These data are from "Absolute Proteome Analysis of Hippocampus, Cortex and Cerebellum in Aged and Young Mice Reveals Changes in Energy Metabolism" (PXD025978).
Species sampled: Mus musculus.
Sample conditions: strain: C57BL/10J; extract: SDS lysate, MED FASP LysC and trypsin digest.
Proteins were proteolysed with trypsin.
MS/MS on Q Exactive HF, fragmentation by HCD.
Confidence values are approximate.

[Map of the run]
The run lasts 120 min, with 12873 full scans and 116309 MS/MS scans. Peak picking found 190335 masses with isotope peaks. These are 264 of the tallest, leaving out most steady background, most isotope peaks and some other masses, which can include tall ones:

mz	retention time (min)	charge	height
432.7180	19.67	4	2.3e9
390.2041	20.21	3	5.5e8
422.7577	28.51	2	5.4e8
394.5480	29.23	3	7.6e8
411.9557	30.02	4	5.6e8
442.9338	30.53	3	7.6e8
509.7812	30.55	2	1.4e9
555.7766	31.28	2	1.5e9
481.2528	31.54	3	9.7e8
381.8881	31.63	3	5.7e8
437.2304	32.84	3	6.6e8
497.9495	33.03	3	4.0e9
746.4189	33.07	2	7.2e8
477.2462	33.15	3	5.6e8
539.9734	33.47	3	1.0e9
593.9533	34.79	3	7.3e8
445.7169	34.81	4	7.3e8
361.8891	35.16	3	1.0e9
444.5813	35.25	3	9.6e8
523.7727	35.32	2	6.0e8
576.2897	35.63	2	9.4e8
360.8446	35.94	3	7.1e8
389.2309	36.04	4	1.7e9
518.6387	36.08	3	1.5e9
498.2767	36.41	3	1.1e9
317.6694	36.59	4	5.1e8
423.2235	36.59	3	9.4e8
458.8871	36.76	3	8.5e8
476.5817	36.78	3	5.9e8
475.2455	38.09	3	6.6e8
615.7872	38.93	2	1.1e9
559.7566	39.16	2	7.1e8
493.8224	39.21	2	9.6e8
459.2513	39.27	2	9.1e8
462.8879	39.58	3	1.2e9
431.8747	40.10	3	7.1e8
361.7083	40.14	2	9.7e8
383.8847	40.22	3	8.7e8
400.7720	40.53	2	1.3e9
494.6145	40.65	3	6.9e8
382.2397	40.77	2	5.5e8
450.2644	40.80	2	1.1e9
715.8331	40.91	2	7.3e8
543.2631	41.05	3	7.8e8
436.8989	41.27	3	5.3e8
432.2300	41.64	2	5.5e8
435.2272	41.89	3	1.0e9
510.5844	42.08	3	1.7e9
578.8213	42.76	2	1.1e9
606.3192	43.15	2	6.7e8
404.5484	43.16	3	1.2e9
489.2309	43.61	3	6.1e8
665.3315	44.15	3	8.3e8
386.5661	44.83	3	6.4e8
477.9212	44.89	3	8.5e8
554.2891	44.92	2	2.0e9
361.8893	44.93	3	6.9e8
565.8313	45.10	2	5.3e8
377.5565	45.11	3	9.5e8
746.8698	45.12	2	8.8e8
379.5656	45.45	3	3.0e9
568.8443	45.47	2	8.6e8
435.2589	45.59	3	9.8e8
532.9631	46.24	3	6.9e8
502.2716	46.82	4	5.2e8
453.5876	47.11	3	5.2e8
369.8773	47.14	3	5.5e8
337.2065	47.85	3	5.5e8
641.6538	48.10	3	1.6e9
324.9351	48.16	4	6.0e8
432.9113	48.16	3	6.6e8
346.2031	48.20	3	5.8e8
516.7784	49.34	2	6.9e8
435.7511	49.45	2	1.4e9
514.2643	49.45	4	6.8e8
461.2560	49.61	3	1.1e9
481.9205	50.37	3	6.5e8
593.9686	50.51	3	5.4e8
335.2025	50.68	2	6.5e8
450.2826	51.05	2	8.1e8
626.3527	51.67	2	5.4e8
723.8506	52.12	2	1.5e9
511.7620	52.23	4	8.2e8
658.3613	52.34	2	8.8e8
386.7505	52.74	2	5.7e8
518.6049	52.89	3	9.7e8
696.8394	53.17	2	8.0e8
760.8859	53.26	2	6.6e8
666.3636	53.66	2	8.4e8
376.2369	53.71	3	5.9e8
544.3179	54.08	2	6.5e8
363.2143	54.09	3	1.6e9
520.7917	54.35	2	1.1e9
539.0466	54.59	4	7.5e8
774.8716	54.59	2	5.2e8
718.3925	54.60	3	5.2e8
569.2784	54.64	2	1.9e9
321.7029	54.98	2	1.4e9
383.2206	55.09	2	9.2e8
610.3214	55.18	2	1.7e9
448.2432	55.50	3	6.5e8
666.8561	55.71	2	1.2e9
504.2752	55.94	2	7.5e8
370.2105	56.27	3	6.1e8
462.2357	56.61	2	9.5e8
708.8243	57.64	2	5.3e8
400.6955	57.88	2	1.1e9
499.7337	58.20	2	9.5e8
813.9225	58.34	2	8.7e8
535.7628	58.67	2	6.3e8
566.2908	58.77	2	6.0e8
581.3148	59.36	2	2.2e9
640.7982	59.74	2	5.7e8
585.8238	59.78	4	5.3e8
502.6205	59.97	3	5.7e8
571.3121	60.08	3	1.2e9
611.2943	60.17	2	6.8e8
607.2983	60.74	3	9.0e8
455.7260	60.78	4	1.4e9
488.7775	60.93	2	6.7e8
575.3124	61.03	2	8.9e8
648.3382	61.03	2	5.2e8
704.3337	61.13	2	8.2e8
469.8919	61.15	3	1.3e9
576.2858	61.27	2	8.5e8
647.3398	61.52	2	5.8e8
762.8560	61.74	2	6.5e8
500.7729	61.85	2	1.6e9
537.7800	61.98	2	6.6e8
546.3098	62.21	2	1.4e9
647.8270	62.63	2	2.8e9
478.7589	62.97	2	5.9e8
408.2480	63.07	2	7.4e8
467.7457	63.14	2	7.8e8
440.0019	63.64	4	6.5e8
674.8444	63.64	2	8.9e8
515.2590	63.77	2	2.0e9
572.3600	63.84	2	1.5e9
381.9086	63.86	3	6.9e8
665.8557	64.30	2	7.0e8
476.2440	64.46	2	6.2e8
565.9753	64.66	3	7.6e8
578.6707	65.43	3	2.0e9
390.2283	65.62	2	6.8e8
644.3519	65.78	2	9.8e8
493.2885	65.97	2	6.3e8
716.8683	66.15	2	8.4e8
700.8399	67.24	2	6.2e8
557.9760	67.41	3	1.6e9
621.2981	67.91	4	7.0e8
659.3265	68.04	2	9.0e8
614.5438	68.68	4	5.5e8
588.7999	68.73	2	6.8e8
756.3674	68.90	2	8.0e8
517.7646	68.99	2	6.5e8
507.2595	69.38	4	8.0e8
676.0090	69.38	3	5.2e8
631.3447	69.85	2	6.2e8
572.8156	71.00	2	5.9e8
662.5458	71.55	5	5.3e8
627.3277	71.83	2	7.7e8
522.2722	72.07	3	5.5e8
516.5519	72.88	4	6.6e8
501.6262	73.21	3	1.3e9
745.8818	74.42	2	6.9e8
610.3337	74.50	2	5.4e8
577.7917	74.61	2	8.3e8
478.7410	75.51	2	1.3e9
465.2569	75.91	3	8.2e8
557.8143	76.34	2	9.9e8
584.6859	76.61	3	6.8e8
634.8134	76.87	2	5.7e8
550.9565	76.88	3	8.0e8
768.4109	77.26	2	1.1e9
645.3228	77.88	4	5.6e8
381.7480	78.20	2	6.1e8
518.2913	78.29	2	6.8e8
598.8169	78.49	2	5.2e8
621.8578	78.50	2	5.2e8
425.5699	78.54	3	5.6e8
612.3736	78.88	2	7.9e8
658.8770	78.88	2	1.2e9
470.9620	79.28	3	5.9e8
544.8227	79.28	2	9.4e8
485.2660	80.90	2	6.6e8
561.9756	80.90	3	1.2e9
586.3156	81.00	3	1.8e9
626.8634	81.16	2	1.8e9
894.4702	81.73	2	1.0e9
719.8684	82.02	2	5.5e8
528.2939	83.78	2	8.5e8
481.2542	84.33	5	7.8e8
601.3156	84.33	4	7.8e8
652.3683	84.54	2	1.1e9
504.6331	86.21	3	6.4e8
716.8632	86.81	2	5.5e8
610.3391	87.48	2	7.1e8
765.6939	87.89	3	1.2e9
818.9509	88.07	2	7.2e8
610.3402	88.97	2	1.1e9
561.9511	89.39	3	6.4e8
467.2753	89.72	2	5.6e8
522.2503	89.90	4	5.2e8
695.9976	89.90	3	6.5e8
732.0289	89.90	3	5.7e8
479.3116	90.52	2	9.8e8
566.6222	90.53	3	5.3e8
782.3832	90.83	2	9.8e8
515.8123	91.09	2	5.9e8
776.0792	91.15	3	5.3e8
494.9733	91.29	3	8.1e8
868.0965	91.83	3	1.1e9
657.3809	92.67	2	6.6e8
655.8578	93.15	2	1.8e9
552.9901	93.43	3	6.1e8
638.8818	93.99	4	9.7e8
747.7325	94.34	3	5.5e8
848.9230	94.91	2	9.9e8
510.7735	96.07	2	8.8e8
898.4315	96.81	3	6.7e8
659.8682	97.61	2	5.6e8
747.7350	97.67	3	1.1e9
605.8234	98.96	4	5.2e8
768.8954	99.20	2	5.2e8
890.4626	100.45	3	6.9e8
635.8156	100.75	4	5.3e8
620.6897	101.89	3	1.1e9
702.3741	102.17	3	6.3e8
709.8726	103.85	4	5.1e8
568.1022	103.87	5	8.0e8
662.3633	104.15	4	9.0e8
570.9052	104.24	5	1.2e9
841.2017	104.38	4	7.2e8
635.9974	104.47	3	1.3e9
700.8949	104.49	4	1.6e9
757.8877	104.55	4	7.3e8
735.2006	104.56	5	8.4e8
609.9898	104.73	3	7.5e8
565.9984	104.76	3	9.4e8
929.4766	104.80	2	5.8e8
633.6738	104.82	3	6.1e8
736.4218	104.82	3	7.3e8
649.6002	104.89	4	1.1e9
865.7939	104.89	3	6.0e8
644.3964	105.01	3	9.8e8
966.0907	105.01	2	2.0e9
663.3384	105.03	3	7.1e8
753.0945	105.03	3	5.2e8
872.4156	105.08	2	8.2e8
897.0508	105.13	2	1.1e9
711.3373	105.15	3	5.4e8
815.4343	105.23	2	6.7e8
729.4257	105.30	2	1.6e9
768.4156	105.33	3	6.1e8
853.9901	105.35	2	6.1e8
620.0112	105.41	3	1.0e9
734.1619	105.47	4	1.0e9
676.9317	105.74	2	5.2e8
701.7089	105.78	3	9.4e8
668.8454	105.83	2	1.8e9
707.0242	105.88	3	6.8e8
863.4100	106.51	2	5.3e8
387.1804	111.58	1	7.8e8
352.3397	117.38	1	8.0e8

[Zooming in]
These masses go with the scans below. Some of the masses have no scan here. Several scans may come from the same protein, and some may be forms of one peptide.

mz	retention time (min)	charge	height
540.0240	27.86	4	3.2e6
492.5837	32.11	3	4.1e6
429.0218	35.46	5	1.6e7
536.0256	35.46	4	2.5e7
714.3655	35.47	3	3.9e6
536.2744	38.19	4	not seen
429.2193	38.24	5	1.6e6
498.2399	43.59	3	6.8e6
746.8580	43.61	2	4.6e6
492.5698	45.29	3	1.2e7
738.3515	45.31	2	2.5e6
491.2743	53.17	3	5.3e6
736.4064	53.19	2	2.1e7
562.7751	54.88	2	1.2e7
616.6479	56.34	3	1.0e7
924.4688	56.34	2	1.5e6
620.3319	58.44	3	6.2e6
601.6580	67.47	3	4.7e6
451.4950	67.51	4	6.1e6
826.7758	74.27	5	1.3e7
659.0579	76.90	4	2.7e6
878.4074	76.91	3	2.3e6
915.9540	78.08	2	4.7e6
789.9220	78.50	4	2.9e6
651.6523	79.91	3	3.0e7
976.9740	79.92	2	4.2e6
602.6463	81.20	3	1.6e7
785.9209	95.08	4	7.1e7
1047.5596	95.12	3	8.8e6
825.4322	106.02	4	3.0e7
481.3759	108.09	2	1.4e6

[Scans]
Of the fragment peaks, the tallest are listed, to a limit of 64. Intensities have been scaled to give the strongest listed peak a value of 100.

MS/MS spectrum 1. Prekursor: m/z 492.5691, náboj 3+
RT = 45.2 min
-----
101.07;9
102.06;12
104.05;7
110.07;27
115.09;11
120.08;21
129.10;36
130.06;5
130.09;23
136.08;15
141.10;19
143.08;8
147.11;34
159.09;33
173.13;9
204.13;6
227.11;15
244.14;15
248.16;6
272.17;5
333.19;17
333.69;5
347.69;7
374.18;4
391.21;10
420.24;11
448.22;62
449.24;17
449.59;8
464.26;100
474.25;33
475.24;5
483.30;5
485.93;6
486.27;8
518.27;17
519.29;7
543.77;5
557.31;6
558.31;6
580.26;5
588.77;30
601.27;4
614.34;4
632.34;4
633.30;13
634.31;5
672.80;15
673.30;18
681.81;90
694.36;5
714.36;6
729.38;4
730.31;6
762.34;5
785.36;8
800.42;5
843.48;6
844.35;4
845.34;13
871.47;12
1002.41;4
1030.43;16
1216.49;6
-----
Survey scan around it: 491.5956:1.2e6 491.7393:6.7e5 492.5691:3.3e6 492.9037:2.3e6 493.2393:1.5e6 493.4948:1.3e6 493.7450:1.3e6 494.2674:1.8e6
ID: LWREEEDGQWK (99%)
From: Protein SEC13 homolog (Sec13, Q9D1M0)
Fragment assignments:
* 681.81 = y10++
* 129.10 = y1-H2O
* 147.11 = y1
* 159.09 = immonium W
* 588.77 = y9++
* 130.09 = y1-NH3
* 673.30 = y10-NH3++
* 333.19 = y2
* 518.27 = y4
* 672.80 = y10-H2O++
* 633.30 = y5
* 102.06 = immonium E
* 101.07 = immonium Q
* 714.36 = b5
* 272.17 = a2
* 762.34 = y6
* 580.26 = y9-NH3++
* 1002.41 = y8-H2O
* 601.27 = internal WREE

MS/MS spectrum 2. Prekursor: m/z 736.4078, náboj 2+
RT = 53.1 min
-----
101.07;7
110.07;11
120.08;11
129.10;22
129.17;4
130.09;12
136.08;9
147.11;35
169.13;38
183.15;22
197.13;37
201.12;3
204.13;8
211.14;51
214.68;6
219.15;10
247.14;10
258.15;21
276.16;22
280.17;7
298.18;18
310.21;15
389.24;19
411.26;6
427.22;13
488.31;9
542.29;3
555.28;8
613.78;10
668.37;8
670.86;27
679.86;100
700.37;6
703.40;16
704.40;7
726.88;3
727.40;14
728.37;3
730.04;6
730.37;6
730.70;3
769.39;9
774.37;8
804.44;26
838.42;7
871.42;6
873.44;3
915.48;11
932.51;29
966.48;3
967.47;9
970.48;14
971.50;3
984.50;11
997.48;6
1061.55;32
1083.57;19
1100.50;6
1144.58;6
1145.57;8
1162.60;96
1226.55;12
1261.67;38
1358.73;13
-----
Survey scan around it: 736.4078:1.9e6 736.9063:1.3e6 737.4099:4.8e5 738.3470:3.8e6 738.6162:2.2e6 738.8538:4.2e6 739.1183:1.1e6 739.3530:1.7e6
ID: IPVTEQTSQVIEK (99%)
From: Endoplasmic reticulum junction formation protein lunapark (Lnpk, Q7TQ95)
Fragment assignments:
* 679.86 = y12++
* 1162.60 = y10
* 211.14 = b2
* 169.13 = internal PV-CO
* 1261.67 = y11
* 197.13 = internal PV
* 147.11 = y1
* 1061.55 = y9
* 932.51 = y8
* 670.86 = y12-H2O++
* 804.44 = y7
* 276.16 = y2
* 129.10 = y1-H2O
* 183.15 = a2
* 258.15 = y2-H2O
* 389.24 = y3
* 1083.57 = b10
* 298.18 = internal PVT
* 703.40 = y6
* 310.21 = b3
* 727.40 = precursor-H2O++
* 427.22 = internal PVTE
* 1358.73 = y12
* 130.09 = y1-NH3
* 915.48 = y8-NH3
* 984.50 = b9
* 488.31 = y4
* 967.47 = b9-NH3
* 668.37 = b6
* 555.28 = internal PVTEQ
* 1145.57 = y10-NH3
* 838.42 = b8-H2O
* 280.17 = internal PVT-H2O
* 101.07 = immonium Q
* 411.26 = b4
* 1144.58 = y10-H2O
* 201.12 = internal VT
* 966.48 = b9-H2O

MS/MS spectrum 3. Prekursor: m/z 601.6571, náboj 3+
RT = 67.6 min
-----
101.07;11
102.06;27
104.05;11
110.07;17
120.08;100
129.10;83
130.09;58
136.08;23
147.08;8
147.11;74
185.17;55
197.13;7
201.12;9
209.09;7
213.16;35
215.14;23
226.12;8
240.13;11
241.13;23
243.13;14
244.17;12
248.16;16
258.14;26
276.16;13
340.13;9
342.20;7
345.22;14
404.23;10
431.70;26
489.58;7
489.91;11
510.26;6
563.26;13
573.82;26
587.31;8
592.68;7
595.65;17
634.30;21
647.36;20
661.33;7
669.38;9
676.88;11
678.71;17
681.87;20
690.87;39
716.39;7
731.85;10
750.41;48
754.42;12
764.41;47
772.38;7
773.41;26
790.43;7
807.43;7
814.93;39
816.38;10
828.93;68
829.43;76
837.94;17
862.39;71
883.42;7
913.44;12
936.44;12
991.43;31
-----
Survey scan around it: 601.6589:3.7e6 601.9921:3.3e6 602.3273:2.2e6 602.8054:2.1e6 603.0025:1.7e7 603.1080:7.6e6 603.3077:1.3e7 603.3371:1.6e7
ID: TRPQAPRLPEFSFEK (99%)
From: Endoplasmic reticulum junction formation protein lunapark (Lnpk, Q7TQ95)
Fragment assignments:
* 120.08 = immonium F
* 129.10 = y1-H2O
* 829.43 = b14++ 13C
* 147.11 = y1
* 828.93 = b14++
* 130.09 = y1-NH3
* 764.41 = b13++
* 690.87 = b12++
* 102.06 = immonium E
* 258.14 = y2-H2O
* 773.41 = y13++
* 573.82 = b10++
* 241.13 = b2-NH3
* 681.87 = b12-H2O++
* 647.36 = b11++
* 595.65 = precursor-H2O+++
* 276.16 = y2
* 101.07 = immonium Q
* 404.23 = b7++
* 790.43 = b7-NH3
* 883.42 = y7

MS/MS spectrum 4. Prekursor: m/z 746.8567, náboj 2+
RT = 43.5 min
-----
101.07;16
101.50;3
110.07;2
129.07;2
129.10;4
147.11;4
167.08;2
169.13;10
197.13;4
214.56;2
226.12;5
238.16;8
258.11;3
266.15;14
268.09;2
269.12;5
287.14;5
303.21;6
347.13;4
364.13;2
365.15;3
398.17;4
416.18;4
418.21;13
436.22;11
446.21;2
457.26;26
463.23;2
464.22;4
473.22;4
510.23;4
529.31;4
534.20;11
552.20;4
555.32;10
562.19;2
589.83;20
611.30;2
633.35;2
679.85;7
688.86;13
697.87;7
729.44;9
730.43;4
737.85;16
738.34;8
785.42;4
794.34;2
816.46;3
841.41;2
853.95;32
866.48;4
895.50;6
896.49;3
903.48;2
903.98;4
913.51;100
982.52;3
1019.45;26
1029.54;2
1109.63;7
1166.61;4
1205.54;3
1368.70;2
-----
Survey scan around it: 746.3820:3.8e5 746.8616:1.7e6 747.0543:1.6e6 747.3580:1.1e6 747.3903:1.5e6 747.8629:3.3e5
ID: ESS[Phospho]PVPSPTLDRK (95%)
From: Spectrin beta chain, non-erythrocytic 1 (Sptbn1, Q62261)
Fragment assignments:
* 913.51 = y8
* 457.26 = y8++
* 589.83 = y11-H3PO4++
* 737.85 = precursor-H2O++
* 555.32 = y10++
* 169.13 = internal PV-CO
* 738.34 = precursor-NH3++
* 697.87 = precursor-H3PO4++
* 1109.63 = y10
* 895.50 = y8-H2O
* 303.21 = y2
* 147.11 = y1
* 129.10 = y1-H2O
* 197.13 = internal PV
* 896.49 = y8-NH3
* 816.46 = y7
* 633.35 = y12-H3PO4++
* 562.19 = b5-H2O
* 611.30 = internal PSPTLD
* 364.13 = internal S[Phospho]PV

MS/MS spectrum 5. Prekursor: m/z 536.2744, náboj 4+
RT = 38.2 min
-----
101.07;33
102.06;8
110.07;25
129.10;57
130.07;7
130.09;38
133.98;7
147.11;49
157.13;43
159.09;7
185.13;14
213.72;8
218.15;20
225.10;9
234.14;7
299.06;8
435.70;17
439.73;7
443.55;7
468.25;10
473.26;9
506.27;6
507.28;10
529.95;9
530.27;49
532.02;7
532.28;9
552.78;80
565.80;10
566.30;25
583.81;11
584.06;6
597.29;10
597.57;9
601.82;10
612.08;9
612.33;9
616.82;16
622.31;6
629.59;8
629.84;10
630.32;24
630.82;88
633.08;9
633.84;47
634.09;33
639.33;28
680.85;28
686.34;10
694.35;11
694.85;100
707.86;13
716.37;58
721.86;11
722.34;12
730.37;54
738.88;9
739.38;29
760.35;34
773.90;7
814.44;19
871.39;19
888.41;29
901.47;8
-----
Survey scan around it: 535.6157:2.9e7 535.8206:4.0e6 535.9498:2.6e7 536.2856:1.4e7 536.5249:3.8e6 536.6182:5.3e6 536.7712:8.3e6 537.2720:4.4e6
ID: TSRALVADSHPESERISMR (90%)
From: Spectrin beta chain, non-erythrocytic 1 (Sptbn1, Q62261)
Fragment assignments:
* 552.78 = y9++
* 110.07 = immonium H
* 814.44 = b8
* 722.34 = y12++
* 901.47 = b9
* 102.06 = immonium E
* 439.73 = y7++
* 443.55 = y11+++
* 506.27 = y4

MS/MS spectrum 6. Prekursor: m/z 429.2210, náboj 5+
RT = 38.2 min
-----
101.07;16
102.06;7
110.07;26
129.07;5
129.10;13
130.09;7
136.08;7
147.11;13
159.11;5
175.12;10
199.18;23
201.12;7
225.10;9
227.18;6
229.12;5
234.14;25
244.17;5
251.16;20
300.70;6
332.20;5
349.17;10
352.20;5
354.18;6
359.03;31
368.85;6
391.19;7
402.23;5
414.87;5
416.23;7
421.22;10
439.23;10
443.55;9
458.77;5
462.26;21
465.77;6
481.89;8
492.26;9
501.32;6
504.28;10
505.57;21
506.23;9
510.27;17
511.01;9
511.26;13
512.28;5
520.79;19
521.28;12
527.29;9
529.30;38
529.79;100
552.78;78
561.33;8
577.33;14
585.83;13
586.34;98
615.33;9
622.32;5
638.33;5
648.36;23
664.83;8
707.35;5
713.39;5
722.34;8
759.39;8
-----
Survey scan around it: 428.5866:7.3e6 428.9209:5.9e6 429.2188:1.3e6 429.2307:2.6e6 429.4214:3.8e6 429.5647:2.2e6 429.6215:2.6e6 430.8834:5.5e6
The same neutral mass as scan 5, in a different charge state and at about the same time. The peaks in common include scan 5's y9++, y11+++ and y12++.
ID: TSRALVADSHPESERISMR (90%)
From: Spectrin beta chain, non-erythrocytic 1 (Sptbn1, Q62261)
Fragment assignments:
* 552.78 = y9++
* 110.07 = immonium H
* 505.57 = y13+++
* 511.26 = b10-NH3++
* 175.12 = y1
* 443.55 = y11+++
* 722.34 = y12++
* 664.83 = y11++
* 481.89 = y12+++
* 416.23 = b4
* 102.06 = immonium E
* 368.85 = y9+++
* 512.28 = b5-NH3

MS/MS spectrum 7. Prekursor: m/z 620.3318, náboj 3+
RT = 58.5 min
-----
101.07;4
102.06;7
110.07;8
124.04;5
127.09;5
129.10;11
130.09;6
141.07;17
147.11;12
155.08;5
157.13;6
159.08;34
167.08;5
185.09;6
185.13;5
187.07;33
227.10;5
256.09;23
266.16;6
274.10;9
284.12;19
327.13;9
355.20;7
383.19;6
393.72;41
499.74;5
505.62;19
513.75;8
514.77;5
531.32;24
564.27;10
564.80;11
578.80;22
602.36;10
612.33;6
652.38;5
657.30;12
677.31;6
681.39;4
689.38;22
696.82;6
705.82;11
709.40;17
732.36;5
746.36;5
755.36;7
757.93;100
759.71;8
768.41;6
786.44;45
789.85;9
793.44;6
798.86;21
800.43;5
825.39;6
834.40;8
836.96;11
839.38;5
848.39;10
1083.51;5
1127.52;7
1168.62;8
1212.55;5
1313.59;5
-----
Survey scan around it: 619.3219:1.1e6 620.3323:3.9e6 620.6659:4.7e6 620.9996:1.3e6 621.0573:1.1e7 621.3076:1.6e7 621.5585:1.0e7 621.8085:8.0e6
ID: DASAPGGPPERTVAPALPR (90%)
From: Endoplasmic reticulum junction formation protein lunapark (Lnpk, Q7TQ95)
Fragment assignments:
* 757.93 = y15++
* 159.08 = a2
* 187.07 = b2
* 256.09 = b3-H2O
* 709.40 = y14++
* 836.96 = y17++
* 274.10 = b3
* 327.13 = b4-H2O
* 102.06 = immonium E
* 793.44 = y16++
* 652.38 = y12++

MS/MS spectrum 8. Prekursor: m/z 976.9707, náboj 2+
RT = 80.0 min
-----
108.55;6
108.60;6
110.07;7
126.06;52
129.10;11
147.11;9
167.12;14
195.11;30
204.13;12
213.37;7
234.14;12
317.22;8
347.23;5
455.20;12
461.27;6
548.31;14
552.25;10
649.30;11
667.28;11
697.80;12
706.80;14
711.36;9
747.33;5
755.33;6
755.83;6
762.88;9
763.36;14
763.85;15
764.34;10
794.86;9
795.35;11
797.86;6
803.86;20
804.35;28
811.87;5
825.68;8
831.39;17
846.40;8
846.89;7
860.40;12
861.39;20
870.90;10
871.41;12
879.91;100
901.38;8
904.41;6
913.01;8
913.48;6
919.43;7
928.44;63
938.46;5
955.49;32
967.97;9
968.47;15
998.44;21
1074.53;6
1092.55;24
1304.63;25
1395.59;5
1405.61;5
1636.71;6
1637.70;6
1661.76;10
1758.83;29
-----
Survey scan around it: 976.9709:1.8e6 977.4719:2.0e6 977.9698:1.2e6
ID: AEIDARNDSFTACIELGK (90%)
From: Spectrin beta chain, non-erythrocytic 1 (Sptbn1, Q62261)
Fragment assignments:
* 968.47 = precursor-NH3++
* 204.13 = y2
* 697.80 = b13++
* 129.10 = y1-H2O
* 649.30 = y12++
* 967.97 = precursor-H2O++
* 147.11 = y1
* 762.88 = y14++
* 317.22 = y3
* 1637.70 = b15 13C
* 1636.71 = b15
* 811.87 = y15-NH3++

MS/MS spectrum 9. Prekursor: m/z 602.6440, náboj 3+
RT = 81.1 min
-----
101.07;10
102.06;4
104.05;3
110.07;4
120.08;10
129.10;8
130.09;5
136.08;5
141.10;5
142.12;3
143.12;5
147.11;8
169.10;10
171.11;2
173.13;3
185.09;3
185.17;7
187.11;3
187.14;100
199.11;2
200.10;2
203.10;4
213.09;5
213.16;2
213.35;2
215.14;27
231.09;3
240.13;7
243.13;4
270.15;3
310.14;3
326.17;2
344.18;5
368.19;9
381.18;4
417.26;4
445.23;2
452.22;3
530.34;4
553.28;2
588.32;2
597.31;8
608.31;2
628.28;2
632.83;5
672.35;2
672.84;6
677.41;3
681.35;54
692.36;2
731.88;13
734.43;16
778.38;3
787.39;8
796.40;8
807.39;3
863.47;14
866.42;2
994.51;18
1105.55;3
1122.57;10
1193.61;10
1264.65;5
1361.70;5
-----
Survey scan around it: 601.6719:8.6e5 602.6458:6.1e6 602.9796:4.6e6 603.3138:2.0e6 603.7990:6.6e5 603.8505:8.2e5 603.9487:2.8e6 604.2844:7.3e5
ID: TLETPAAQMEGFLNRK (99%)
From: Spectrin beta chain, non-erythrocytic 1 (Sptbn1, Q62261)
Fragment assignments:
* 187.14 = a2
* 681.35 = y12++
* 215.14 = b2
* 994.51 = y8
* 734.43 = y6
* 863.47 = y7
* 731.88 = y13++
* 101.07 = immonium Q
* 120.08 = immonium F
* 1122.57 = y9
* 169.10 = internal PA
* 1193.61 = y10
* 368.19 = internal PAAQ
* 147.11 = y1
* 796.40 = y14++
* 787.39 = y14-H2O++
* 129.10 = y1-H2O
* 597.31 = y10++
* 240.13 = internal PAA
* 672.84 = y12-NH3++
* 632.83 = y11++
* 141.10 = internal PA-CO
* 1361.70 = y12
* 130.09 = y1-NH3
* 1264.65 = y11
* 344.18 = b3
* 530.34 = y4
* 102.06 = immonium E
* 243.13 = internal LE
* 417.26 = y3
* 1105.55 = y9-NH3
* 104.05 = immonium M
* 270.15 = internal TPA
* 677.41 = y5
* 171.11 = internal TP-CO
* 553.28 = y9-NH3++
* 200.10 = internal AQ
* 672.35 = y12-H2O++
* 199.11 = internal TP
* 445.23 = b4
* 628.28 = internal PAAQME
* 326.17 = b3-H2O

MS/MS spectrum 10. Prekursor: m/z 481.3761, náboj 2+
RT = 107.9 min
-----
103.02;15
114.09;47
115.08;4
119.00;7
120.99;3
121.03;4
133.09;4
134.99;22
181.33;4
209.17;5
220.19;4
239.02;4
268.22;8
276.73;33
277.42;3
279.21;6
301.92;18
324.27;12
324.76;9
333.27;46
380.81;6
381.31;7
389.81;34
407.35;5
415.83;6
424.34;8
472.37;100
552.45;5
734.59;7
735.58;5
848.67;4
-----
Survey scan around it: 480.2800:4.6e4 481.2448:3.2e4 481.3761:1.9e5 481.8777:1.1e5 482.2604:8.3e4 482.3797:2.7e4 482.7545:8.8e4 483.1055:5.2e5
ID: not identified

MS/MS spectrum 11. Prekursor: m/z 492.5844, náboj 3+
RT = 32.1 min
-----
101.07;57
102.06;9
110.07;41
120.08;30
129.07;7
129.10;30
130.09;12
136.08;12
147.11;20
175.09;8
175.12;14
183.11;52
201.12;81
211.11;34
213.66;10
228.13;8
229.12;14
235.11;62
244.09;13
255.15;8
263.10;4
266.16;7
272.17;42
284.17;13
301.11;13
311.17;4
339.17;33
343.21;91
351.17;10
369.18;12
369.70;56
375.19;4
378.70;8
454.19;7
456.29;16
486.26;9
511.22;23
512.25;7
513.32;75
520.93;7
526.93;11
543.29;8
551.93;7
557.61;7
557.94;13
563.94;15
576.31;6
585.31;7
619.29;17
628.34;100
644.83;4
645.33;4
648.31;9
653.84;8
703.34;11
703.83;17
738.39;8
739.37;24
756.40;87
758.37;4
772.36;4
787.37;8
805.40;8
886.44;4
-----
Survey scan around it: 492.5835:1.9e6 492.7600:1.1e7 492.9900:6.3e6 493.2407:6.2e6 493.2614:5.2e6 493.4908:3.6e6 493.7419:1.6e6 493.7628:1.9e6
ID: SREIGQSVDEVEK (75%)
From: Spectrin beta chain, non-erythrocytic 1 (Sptbn1, Q62261), if the peptide is right
Fragment assignments:
* 101.07 = immonium Q
* 129.10 = y1-H2O
* 147.11 = y1
* 619.29 = y5
* 130.09 = y1-NH3
* 351.17 = y6-NH3++
* 102.06 = immonium E
* 486.26 = b4
* 805.40 = y7
* 543.29 = b5
* 758.37 = b7

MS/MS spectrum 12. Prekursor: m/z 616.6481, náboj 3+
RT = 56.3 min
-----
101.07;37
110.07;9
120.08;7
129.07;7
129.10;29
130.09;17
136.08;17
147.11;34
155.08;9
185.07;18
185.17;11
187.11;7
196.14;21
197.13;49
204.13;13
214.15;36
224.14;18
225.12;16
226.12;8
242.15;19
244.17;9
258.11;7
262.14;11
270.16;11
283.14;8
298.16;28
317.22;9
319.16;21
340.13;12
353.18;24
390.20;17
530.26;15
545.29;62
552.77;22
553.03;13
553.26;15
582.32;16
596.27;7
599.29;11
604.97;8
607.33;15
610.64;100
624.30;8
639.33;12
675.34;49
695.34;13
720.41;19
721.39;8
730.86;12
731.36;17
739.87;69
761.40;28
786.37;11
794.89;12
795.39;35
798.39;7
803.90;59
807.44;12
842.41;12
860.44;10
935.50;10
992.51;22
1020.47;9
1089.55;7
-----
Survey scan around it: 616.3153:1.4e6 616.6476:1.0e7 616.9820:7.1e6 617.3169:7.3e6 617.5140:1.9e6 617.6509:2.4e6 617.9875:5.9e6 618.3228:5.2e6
ID: QLQEDAARLQAAYAGDK (99%)
From: Spectrin beta chain, non-erythrocytic 1 (Sptbn1, Q62261)
Fragment assignments:
* 610.64 = precursor-H2O+++
* 739.87 = y14++
* 803.90 = y15++
* 675.34 = y13++
* 101.07 = a1
* 214.15 = a2
* 795.39 = y15-NH3++
* 147.11 = y1
* 129.10 = y1-H2O
* 353.18 = b3-NH3
* 319.16 = y3
* 242.15 = b2
* 224.14 = b2-H2O
* 136.08 = immonium Y
* 130.09 = y1-NH3
* 731.36 = y14-NH3++
* 390.20 = y4
* 582.32 = y11++
* 225.12 = b2-NH3
* 553.26 = y5
* 695.34 = y7
* 794.89 = y15-H2O++
* 730.86 = y14-H2O++
* 842.41 = b16-H2O++
* 639.33 = b12-H2O++
* 262.14 = y2
* 860.44 = y16++
* 624.30 = y6
* 129.07 = internal AG
* 596.27 = b5-H2O
* 258.11 = internal QE

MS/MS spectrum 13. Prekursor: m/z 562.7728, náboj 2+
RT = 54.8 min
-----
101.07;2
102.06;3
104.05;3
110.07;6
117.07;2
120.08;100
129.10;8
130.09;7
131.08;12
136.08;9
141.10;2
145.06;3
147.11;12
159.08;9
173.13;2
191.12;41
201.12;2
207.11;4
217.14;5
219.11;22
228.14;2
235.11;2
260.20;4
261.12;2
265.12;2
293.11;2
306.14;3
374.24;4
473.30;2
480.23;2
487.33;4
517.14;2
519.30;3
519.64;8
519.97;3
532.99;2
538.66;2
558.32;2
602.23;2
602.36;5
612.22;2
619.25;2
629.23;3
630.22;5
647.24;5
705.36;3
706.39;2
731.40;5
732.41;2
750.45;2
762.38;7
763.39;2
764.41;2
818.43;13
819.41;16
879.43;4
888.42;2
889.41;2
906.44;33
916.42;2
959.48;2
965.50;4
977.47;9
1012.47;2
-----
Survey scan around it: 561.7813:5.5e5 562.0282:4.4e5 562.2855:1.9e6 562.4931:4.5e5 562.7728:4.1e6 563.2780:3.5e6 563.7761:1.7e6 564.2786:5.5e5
ID: FASGGCDNLIK (99%)
From: Protein SEC13 homolog (Sec13, Q9D1M0)
Fragment assignments:
* 120.08 = immonium F
* 191.12 = a2
* 906.44 = y9
* 219.11 = b2
* 819.41 = y8
* 147.11 = y1
* 131.08 = internal AS-CO
* 977.47 = y10
* 159.08 = internal AS
* 129.10 = y1-H2O
* 762.38 = y7
* 130.09 = y1-NH3
* 260.20 = y2
* 487.33 = y4
* 705.36 = y6
* 306.14 = b3
* 145.06 = internal SG
* 889.41 = y9-NH3
* 480.23 = y10-H2O++
* 888.42 = y9-H2O
* 228.14 = internal NL
* 117.07 = internal SG-CO

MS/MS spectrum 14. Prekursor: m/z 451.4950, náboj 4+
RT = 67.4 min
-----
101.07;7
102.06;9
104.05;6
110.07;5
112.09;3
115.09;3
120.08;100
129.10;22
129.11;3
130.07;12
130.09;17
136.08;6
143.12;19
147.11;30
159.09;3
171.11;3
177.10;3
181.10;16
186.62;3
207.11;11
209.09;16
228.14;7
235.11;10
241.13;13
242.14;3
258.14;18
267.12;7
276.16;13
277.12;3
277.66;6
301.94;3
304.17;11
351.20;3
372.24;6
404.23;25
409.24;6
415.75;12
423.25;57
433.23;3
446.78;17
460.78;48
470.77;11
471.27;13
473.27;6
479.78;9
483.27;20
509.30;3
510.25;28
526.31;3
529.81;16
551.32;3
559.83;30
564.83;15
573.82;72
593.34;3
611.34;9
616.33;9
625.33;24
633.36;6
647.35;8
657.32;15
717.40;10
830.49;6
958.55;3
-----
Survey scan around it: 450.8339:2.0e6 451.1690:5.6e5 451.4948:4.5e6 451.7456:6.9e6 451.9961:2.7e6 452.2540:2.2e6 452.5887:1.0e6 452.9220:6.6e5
The same neutral mass as scan 3, at another charge and at about the same time. Shared peaks include that scan's b7++, b10++, b11++, y1 and y2.
ID: TRPQAPRLPEFSFEK (99%)
From: Endoplasmic reticulum junction formation protein lunapark (Lnpk, Q7TQ95)
Fragment assignments:
* 120.08 = immonium F
* 573.82 = b10++
* 460.78 = b8++
* 147.11 = y1
* 510.25 = y4
* 404.23 = b7++
* 625.33 = y10++
* 129.10 = y1-H2O
* 483.27 = b4
* 258.14 = y2-H2O
* 130.09 = y1-NH3
* 657.32 = y5
* 241.13 = b2-NH3
* 276.16 = y2
* 207.11 = internal FS-CO
* 235.11 = internal FS
* 616.33 = y10-H2O++
* 102.06 = immonium E
* 647.35 = b11++
* 101.07 = immonium Q
* 277.66 = b5++
* 242.14 = b4++
* 509.30 = b9++
* 593.34 = internal PRLPE
* 277.12 = internal EF
* 112.09 = immonium R-NH3
* 129.11 = immonium R

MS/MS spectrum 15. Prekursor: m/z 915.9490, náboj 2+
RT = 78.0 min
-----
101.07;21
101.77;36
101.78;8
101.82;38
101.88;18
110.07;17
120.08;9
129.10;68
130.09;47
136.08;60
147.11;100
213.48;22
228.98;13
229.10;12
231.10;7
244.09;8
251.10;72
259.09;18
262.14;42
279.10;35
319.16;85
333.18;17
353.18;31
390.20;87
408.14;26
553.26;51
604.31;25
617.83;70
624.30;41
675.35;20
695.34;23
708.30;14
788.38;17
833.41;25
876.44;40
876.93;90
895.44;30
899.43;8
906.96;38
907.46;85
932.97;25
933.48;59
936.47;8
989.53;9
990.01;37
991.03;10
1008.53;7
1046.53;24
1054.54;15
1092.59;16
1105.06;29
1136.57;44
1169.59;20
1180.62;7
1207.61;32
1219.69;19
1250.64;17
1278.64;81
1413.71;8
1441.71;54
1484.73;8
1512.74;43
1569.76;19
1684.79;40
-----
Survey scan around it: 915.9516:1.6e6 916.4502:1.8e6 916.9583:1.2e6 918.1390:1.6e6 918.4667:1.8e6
Relative to scan 12, the neutral mass is about 17.04 Da lighter. Recurring here: that scan's y1, y2, y3, y4, y5, y6, y7 and y13++.
ID: [Gln->pyro-Glu]-QLQEDAARLQAAYAGDK (90%)
From: Spectrin beta chain, non-erythrocytic 1 (Sptbn1, Q62261)
Fragment assignments:
* 147.11 = y1
* 390.20 = y4
* 319.16 = y3
* 1278.64 = b12
* 617.83 = y12++
* 129.10 = y1-H2O
* 136.08 = immonium Y
* 1441.71 = b13
* 553.26 = y5
* 130.09 = y1-NH3
* 1136.57 = b10
* 1512.74 = b14
* 262.14 = y2
* 624.30 = y6
* 1684.79 = b16
* 906.96 = precursor-H2O++
* 1207.61 = b11
* 353.18 = b3
* 895.44 = b8
* 604.31 = b11++
* 695.34 = y7
* 101.07 = immonium Q
* 675.35 = y13++
* 1569.76 = b15
* 1250.64 = a12
* 1092.59 = y10
* 1413.71 = a13
* 244.09 = internal AGD

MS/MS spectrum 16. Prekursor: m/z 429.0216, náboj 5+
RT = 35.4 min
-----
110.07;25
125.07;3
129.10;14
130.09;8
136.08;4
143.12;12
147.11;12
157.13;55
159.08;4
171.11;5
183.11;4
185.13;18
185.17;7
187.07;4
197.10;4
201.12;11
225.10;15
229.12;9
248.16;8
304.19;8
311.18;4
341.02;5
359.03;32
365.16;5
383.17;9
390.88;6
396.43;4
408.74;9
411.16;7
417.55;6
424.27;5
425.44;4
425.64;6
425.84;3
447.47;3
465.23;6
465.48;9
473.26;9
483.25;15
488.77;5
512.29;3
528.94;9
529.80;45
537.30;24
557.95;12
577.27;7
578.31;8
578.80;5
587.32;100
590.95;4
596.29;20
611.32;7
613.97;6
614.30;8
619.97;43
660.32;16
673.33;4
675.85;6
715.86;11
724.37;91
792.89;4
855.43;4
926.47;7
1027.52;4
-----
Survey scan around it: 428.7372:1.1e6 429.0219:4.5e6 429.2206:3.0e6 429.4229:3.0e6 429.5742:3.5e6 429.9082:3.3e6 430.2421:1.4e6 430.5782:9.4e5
ID: ALVADSHPESERISMRQSK (99%)
From: Spectrin beta chain, non-erythrocytic 1 (Sptbn1, Q62261)
Fragment assignments:
* 724.37 = y12++
* 157.13 = a2
* 619.97 = y16+++
* 110.07 = immonium H
* 596.29 = y15+++
* 185.13 = b2
* 483.25 = y12+++
* 225.10 = internal SH
* 129.10 = y1-H2O
* 147.11 = y1
* 557.95 = y14+++
* 143.12 = internal VA-CO
* 201.12 = internal IS
* 715.86 = y12-NH3++
* 528.94 = y13+++
* 130.09 = y1-NH3
* 411.16 = internal ADSH
* 611.32 = y10++
* 675.85 = y11++
* 171.11 = internal VA
* 197.10 = internal SH-CO
* 792.89 = y13++
* 187.07 = internal AD
* 159.08 = internal AD-CO
* 183.11 = internal IS-H2O

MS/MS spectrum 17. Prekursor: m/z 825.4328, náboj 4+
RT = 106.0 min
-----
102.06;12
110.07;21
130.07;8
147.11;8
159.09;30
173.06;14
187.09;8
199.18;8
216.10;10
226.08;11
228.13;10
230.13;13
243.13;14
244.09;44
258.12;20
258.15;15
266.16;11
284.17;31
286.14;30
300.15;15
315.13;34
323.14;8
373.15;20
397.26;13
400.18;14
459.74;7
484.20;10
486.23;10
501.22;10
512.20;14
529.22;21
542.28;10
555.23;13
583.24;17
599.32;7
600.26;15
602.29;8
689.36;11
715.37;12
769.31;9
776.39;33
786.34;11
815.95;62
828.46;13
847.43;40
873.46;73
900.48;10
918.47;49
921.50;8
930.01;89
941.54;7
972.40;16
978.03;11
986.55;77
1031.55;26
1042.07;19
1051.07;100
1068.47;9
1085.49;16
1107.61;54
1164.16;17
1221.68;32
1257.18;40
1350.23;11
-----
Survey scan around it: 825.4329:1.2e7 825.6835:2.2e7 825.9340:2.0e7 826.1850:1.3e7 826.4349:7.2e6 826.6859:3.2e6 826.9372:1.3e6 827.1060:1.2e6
ID: DGLNEAWADLLELIDTRTQILAASYELHK (99%)
From: Spectrin beta chain, non-erythrocytic 1 (Sptbn1, Q62261)
Fragment assignments:
* 1051.07 = y18++
* 930.01 = y16++
* 986.55 = y17++
* 873.46 = y15++
* 815.95 = y14++
* 1107.61 = y19++
* 918.47 = y8
* 244.09 = internal NE
* 1257.18 = y22++
* 847.43 = y7
* 315.13 = internal NEA
* 776.39 = y6
* 1221.68 = y21++
* 284.17 = y2
* 159.09 = immonium W
* 286.14 = b3
* 1031.55 = y9
* 529.22 = b5
* 110.07 = immonium H
* 258.12 = internal AW
* 373.15 = internal WAD
* 1042.07 = y18-H2O++
* 583.24 = b6-NH3
* 1164.16 = y20++
* 1085.49 = b10
* 972.40 = b9
* 600.26 = b6
* 258.15 = a3
* 300.15 = internal ADL
* 512.20 = b5-NH3
* 400.18 = b4
* 173.06 = b2
* 243.13 = internal LE
* 230.13 = internal AW-CO
* 397.26 = y3
* 102.06 = immonium E
* 689.36 = y5
* 226.08 = internal NE-H2O
* 1350.23 = y23++
* 266.16 = y2-H2O
* 978.03 = y17-NH3++
* 786.34 = b7
* 900.48 = y23+++
* 216.10 = internal NE-CO
* 486.23 = internal WADL
* 228.13 = internal LN
* 1068.47 = b10-NH3
* 769.31 = b7-NH3
* 147.11 = y1
* 921.50 = y16-NH3++
* 459.74 = y8++

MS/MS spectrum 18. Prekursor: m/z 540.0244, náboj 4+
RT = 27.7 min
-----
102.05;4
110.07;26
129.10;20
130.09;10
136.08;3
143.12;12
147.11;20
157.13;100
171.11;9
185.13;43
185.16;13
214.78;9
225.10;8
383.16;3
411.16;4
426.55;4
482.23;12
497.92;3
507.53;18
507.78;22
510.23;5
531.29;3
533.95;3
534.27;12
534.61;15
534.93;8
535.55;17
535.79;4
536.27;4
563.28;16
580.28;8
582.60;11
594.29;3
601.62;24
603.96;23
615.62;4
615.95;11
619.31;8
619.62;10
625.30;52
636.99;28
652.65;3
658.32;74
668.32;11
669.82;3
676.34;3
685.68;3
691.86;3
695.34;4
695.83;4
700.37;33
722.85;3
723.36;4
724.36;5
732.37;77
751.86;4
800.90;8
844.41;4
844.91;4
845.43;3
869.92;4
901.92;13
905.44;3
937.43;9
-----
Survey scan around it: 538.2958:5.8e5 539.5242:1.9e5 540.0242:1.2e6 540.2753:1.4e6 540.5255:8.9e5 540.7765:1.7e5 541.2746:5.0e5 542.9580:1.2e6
Against scan 16, the neutral mass is about 16.00 Da heavier. The peaks in common include that scan's b2 and y1. Shifted by that mass, divided by the ion's charge: that scan's y10++ to 619.31, y12++ to 732.37, y13++ to 800.90, y13+++ to 534.27, y14+++ to 563.28.
ID: ALVADSHPESERISM[Oxidation]RQSK (90%)
From: Spectrin beta chain, non-erythrocytic 1 (Sptbn1, Q62261)
Fragment assignments:
* 157.13 = a2
* 732.37 = y12++
* 658.32 = y17+++
* 625.30 = y16+++
* 185.13 = b2
* 700.37 = y12-CH4SO++
* 110.07 = immonium H
* 601.62 = y15+++
* 129.10 = y1-H2O
* 147.11 = y1
* 563.28 = y14+++
* 534.61 = y13+++ 13C
* 901.92 = y15++
* 534.27 = y13+++
* 143.12 = internal VA-CO
* 130.09 = y1-NH3
* 937.43 = y16++
* 171.11 = internal VA
* 800.90 = y13++
* 225.10 = internal SH
* 619.31 = y10++
* 844.91 = y14++ 13C
* 723.36 = y12-H2O++
* 411.16 = internal ADSH
* 844.41 = y14++
* 102.05 = immonium E
* 676.34 = b7-H2O

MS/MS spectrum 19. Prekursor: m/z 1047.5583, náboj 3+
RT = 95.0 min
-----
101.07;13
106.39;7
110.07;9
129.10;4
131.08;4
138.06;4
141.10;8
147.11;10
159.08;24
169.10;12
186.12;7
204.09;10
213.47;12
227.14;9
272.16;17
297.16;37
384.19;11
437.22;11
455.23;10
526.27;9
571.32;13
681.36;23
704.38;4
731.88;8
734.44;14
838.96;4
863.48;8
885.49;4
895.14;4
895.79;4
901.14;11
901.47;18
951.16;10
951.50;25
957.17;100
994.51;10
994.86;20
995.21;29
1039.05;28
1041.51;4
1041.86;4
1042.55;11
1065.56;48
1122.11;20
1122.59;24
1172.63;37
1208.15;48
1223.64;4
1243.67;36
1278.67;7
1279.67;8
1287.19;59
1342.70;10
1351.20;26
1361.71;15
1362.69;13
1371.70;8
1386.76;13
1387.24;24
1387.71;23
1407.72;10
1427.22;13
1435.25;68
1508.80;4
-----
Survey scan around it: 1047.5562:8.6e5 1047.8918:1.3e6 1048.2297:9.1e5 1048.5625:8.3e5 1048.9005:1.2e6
Against scan 9, this peptide measures about 1334.74 Da heavier. Recurring here: that scan's y1, y6, y7, y8, y9, y12, y12++ and y13++.
ID: SALPAQSAATLPARTLETPAAQMEGFLNRK (99%)
From: Spectrin beta chain, non-erythrocytic 1 (Sptbn1, Q62261)
Fragment assignments:
* 957.17 = y27+++
* 1435.25 = y27++
* 1287.19 = y24++
* 1208.15 = y22++
* 1065.56 = y19++
* 297.16 = internal PAQ
* 1172.63 = y21++
* 1243.67 = y23++
* 1351.20 = y25++
* 1122.59 = y9
* 159.08 = b2
* 681.36 = y12++
* 1122.11 = y20++
* 272.16 = b3
* 1361.71 = y12
* 734.44 = y6
* 101.07 = immonium Q
* 1362.69 = b27++
* 169.10 = internal PA
* 384.19 = internal PAQS
* 994.51 = y8
* 455.23 = internal PAQSA
* 147.11 = y1
* 1342.70 = y25-NH3++
* 526.27 = internal PAQSAA
* 863.48 = y7
* 731.88 = y13++
* 141.10 = internal PA-CO
* 1278.67 = y24-NH3++
* 129.10 = y1-H2O
* 131.08 = a2
* 1223.64 = b25-H2O++
* 1041.86 = precursor-NH3+++

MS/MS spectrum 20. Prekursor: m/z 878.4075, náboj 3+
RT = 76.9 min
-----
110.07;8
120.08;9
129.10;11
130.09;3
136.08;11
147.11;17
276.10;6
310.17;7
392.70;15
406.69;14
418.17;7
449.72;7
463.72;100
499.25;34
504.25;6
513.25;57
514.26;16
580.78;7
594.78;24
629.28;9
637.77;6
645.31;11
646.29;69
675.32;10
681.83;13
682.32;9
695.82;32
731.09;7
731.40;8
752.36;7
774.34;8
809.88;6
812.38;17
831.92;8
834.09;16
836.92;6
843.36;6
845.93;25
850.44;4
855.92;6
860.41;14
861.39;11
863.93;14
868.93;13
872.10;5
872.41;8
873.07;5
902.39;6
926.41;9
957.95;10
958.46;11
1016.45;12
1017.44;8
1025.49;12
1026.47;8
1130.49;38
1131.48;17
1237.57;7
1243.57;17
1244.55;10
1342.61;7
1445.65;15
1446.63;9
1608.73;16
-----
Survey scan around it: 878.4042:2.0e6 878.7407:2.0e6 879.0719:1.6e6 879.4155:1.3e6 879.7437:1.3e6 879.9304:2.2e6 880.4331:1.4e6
ID: ASSRSWHNVYCVINNQEMGFYK (99%)
From: Spectrin beta chain, non-erythrocytic 1 (Sptbn1, Q62261)
Fragment assignments:
* 463.72 = b8++
* 646.29 = b11++
* 513.25 = b9++
* 1130.49 = y9
* 695.82 = b12++
* 594.78 = b10++
* 812.38 = b7
* 147.11 = y1
* 1243.57 = y10
* 514.26 = y4
* 1608.73 = y13
* 1445.65 = y12
* 406.69 = b7++
* 1016.45 = y8
* 1025.49 = b9
* 645.31 = y5
* 136.08 = immonium Y
* 129.10 = y1-H2O
* 675.32 = b6
* 120.08 = immonium F
* 926.41 = b8
* 774.34 = y6
* 110.07 = immonium H
* 872.41 = precursor-H2O+++
* 310.17 = y2
* 752.36 = b13++
* 902.39 = y7
* 637.77 = b11-NH3++
* 504.25 = b9-H2O++
* 130.09 = y1-NH3

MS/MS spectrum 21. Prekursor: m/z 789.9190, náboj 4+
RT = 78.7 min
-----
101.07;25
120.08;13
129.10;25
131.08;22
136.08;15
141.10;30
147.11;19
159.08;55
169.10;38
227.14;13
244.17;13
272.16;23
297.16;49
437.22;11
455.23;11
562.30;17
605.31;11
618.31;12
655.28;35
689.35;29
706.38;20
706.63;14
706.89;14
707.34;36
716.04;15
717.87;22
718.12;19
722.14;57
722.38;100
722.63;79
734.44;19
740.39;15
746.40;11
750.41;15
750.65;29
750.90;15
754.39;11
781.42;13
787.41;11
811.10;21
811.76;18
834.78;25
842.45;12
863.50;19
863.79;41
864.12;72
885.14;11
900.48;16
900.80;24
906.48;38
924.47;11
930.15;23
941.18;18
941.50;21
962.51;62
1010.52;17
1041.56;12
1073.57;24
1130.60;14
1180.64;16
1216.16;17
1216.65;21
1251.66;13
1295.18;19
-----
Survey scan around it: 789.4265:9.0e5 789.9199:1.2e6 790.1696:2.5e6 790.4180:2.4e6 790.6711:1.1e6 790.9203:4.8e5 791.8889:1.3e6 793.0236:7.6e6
Compared with scan 19, this peptide measures about 15.99 Da heavier. Shared peaks include scan 19's b2, b3, y1 and y6. Shifted by that mass, divided by the ion's charge: that scan's y8 to 1010.52, y12++ to 689.35, y19++ to 1073.57, y21++ to 1180.64, y22++ to 1216.16.
ID: SALPAQSAATLPARTLETPAAQM[Oxidation]EGFLNRK (90%)
From: Spectrin beta chain, non-erythrocytic 1 (Sptbn1, Q62261)
Fragment assignments:
* 722.38 = y27++++ 13C
* 722.63 = y27++++ 13C2
* 864.12 = y24+++ 13C
* 962.51 = y27+++
* 722.14 = y27++++
* 159.08 = b2
* 297.16 = internal PAQ
* 863.79 = y24+++
* 906.48 = y25+++
* 689.35 = y12++
* 101.07 = immonium Q
* 834.78 = y23+++
* 129.10 = y1-H2O
* 1073.57 = y19++
* 930.15 = y26+++
* 272.16 = b3
* 131.08 = a2
* 1216.65 = y11-CH4SO
* 811.10 = y22+++
* 734.44 = y6
* 1295.18 = y24++
* 147.11 = y1
* 1010.52 = y8
* 1216.16 = y22++
* 1180.64 = y21++
* 716.04 = y19+++
* 120.08 = immonium F
* 1251.66 = y23++
* 244.17 = a3
* 1041.56 = y19-CH4SO++
* 455.23 = internal PAQSA
* 605.31 = y10++
* 787.41 = y21+++

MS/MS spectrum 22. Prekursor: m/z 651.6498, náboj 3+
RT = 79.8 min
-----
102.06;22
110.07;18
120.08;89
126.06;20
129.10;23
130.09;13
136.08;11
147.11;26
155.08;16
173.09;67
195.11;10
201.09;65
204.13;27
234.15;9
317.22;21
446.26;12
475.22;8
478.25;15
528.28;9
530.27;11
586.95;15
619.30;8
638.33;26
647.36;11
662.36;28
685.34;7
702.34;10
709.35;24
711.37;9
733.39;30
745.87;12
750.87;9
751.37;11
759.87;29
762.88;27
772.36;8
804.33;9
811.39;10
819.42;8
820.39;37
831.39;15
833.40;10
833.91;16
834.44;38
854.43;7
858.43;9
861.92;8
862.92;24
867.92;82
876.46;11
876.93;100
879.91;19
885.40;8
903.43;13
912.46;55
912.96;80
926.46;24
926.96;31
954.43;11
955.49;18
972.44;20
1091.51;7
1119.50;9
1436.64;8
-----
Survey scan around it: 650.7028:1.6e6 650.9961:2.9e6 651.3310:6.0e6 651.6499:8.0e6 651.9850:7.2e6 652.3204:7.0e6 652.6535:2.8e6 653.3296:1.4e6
Same neutral mass as scan 8, at another charge and at about the same time. Shared peaks include that scan's y1, y2, y3 and y14++.
ID: AEIDARNDSFTACIELGK (99%)
From: Spectrin beta chain, non-erythrocytic 1 (Sptbn1, Q62261)
Fragment assignments:
* 876.93 = y16++
* 120.08 = immonium F
* 867.92 = y16-H2O++
* 173.09 = a2
* 201.09 = b2
* 834.44 = y8
* 820.39 = y15++
* 733.39 = y7
* 662.36 = y6
* 762.88 = y14++
* 204.13 = y2
* 147.11 = y1
* 638.33 = b6-H2O
* 129.10 = y1-H2O
* 102.06 = immonium E
* 317.22 = y3
* 972.44 = b9
* 130.09 = y1-NH3
* 446.26 = y4
* 954.43 = b9-H2O
* 811.39 = y15-H2O++
* 1119.50 = b10
* 885.40 = b8
* 1091.51 = a10

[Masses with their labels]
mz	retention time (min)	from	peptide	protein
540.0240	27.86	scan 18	ALVADSHPESERISM[Oxidation]RQSK	Sptbn1
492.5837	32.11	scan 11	SREIGQSVDEVEK (uncertain)	Sptbn1, if the peptide is right
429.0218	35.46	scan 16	ALVADSHPESERISMRQSK	Sptbn1
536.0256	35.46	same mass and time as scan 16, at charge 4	ALVADSHPESERISMRQSK	Sptbn1
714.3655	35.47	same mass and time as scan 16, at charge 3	ALVADSHPESERISMRQSK	Sptbn1
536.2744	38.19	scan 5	TSRALVADSHPESERISMR	Sptbn1
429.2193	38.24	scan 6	TSRALVADSHPESERISMR	Sptbn1
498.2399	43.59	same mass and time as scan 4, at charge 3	ESS[Phospho]PVPSPTLDRK	Sptbn1
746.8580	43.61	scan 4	ESS[Phospho]PVPSPTLDRK	Sptbn1
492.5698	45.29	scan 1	LWREEEDGQWK	Sec13
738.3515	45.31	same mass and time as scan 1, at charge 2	LWREEEDGQWK	Sec13
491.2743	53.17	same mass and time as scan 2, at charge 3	IPVTEQTSQVIEK	Lnpk
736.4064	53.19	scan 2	IPVTEQTSQVIEK	Lnpk
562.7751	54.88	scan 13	FASGGCDNLIK	Sec13
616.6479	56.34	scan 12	QLQEDAARLQAAYAGDK	Sptbn1
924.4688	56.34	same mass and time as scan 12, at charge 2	QLQEDAARLQAAYAGDK	Sptbn1
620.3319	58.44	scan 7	DASAPGGPPERTVAPALPR	Lnpk
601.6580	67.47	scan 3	TRPQAPRLPEFSFEK	Lnpk
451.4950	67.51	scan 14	TRPQAPRLPEFSFEK	Lnpk
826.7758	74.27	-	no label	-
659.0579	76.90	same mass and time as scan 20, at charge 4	ASSRSWHNVYCVINNQEMGFYK	Sptbn1
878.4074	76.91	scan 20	ASSRSWHNVYCVINNQEMGFYK	Sptbn1
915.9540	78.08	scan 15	[Gln->pyro-Glu]-QLQEDAARLQAAYAGDK	Sptbn1
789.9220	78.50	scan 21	SALPAQSAATLPARTLETPAAQM[Oxidation]EGFLNRK	Sptbn1
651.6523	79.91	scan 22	AEIDARNDSFTACIELGK	Sptbn1
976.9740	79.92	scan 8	AEIDARNDSFTACIELGK	Sptbn1
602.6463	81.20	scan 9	TLETPAAQMEGFLNRK	Sptbn1
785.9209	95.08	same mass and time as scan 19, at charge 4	SALPAQSAATLPARTLETPAAQMEGFLNRK	Sptbn1
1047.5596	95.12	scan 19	SALPAQSAATLPARTLETPAAQMEGFLNRK	Sptbn1
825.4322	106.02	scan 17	DGLNEAWADLLELIDTRTQILAASYELHK	Sptbn1
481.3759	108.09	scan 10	no label	-

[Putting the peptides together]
- Scans 1 and 13: 2 peptides of Protein SEC13 homolog (Sec13, Q9D1M0). These scans cover residues 182-203 of its 322 residues.
- Scans 2, 3, 7 and 14: 3 peptides of Endoplasmic reticulum junction formation protein lunapark (Lnpk, Q7TQ95). These scans cover residues 200-218, 305-319 and 366-378 of its 425 residues.
- Scans 4, 5, 6, 8, 9, 12, 15, 16, 17, 18, 19, 20, 21 and 22: 9 peptides of Spectrin beta chain, non-erythrocytic 1 (Sptbn1, Q62261). These scans cover residues 1654-1675, 1781-1809, 1862-1878, 1958-1975, 2162-2174, 2177-2206 and 2216-2237 of its 2363 residues. Scan 11 may belong here too.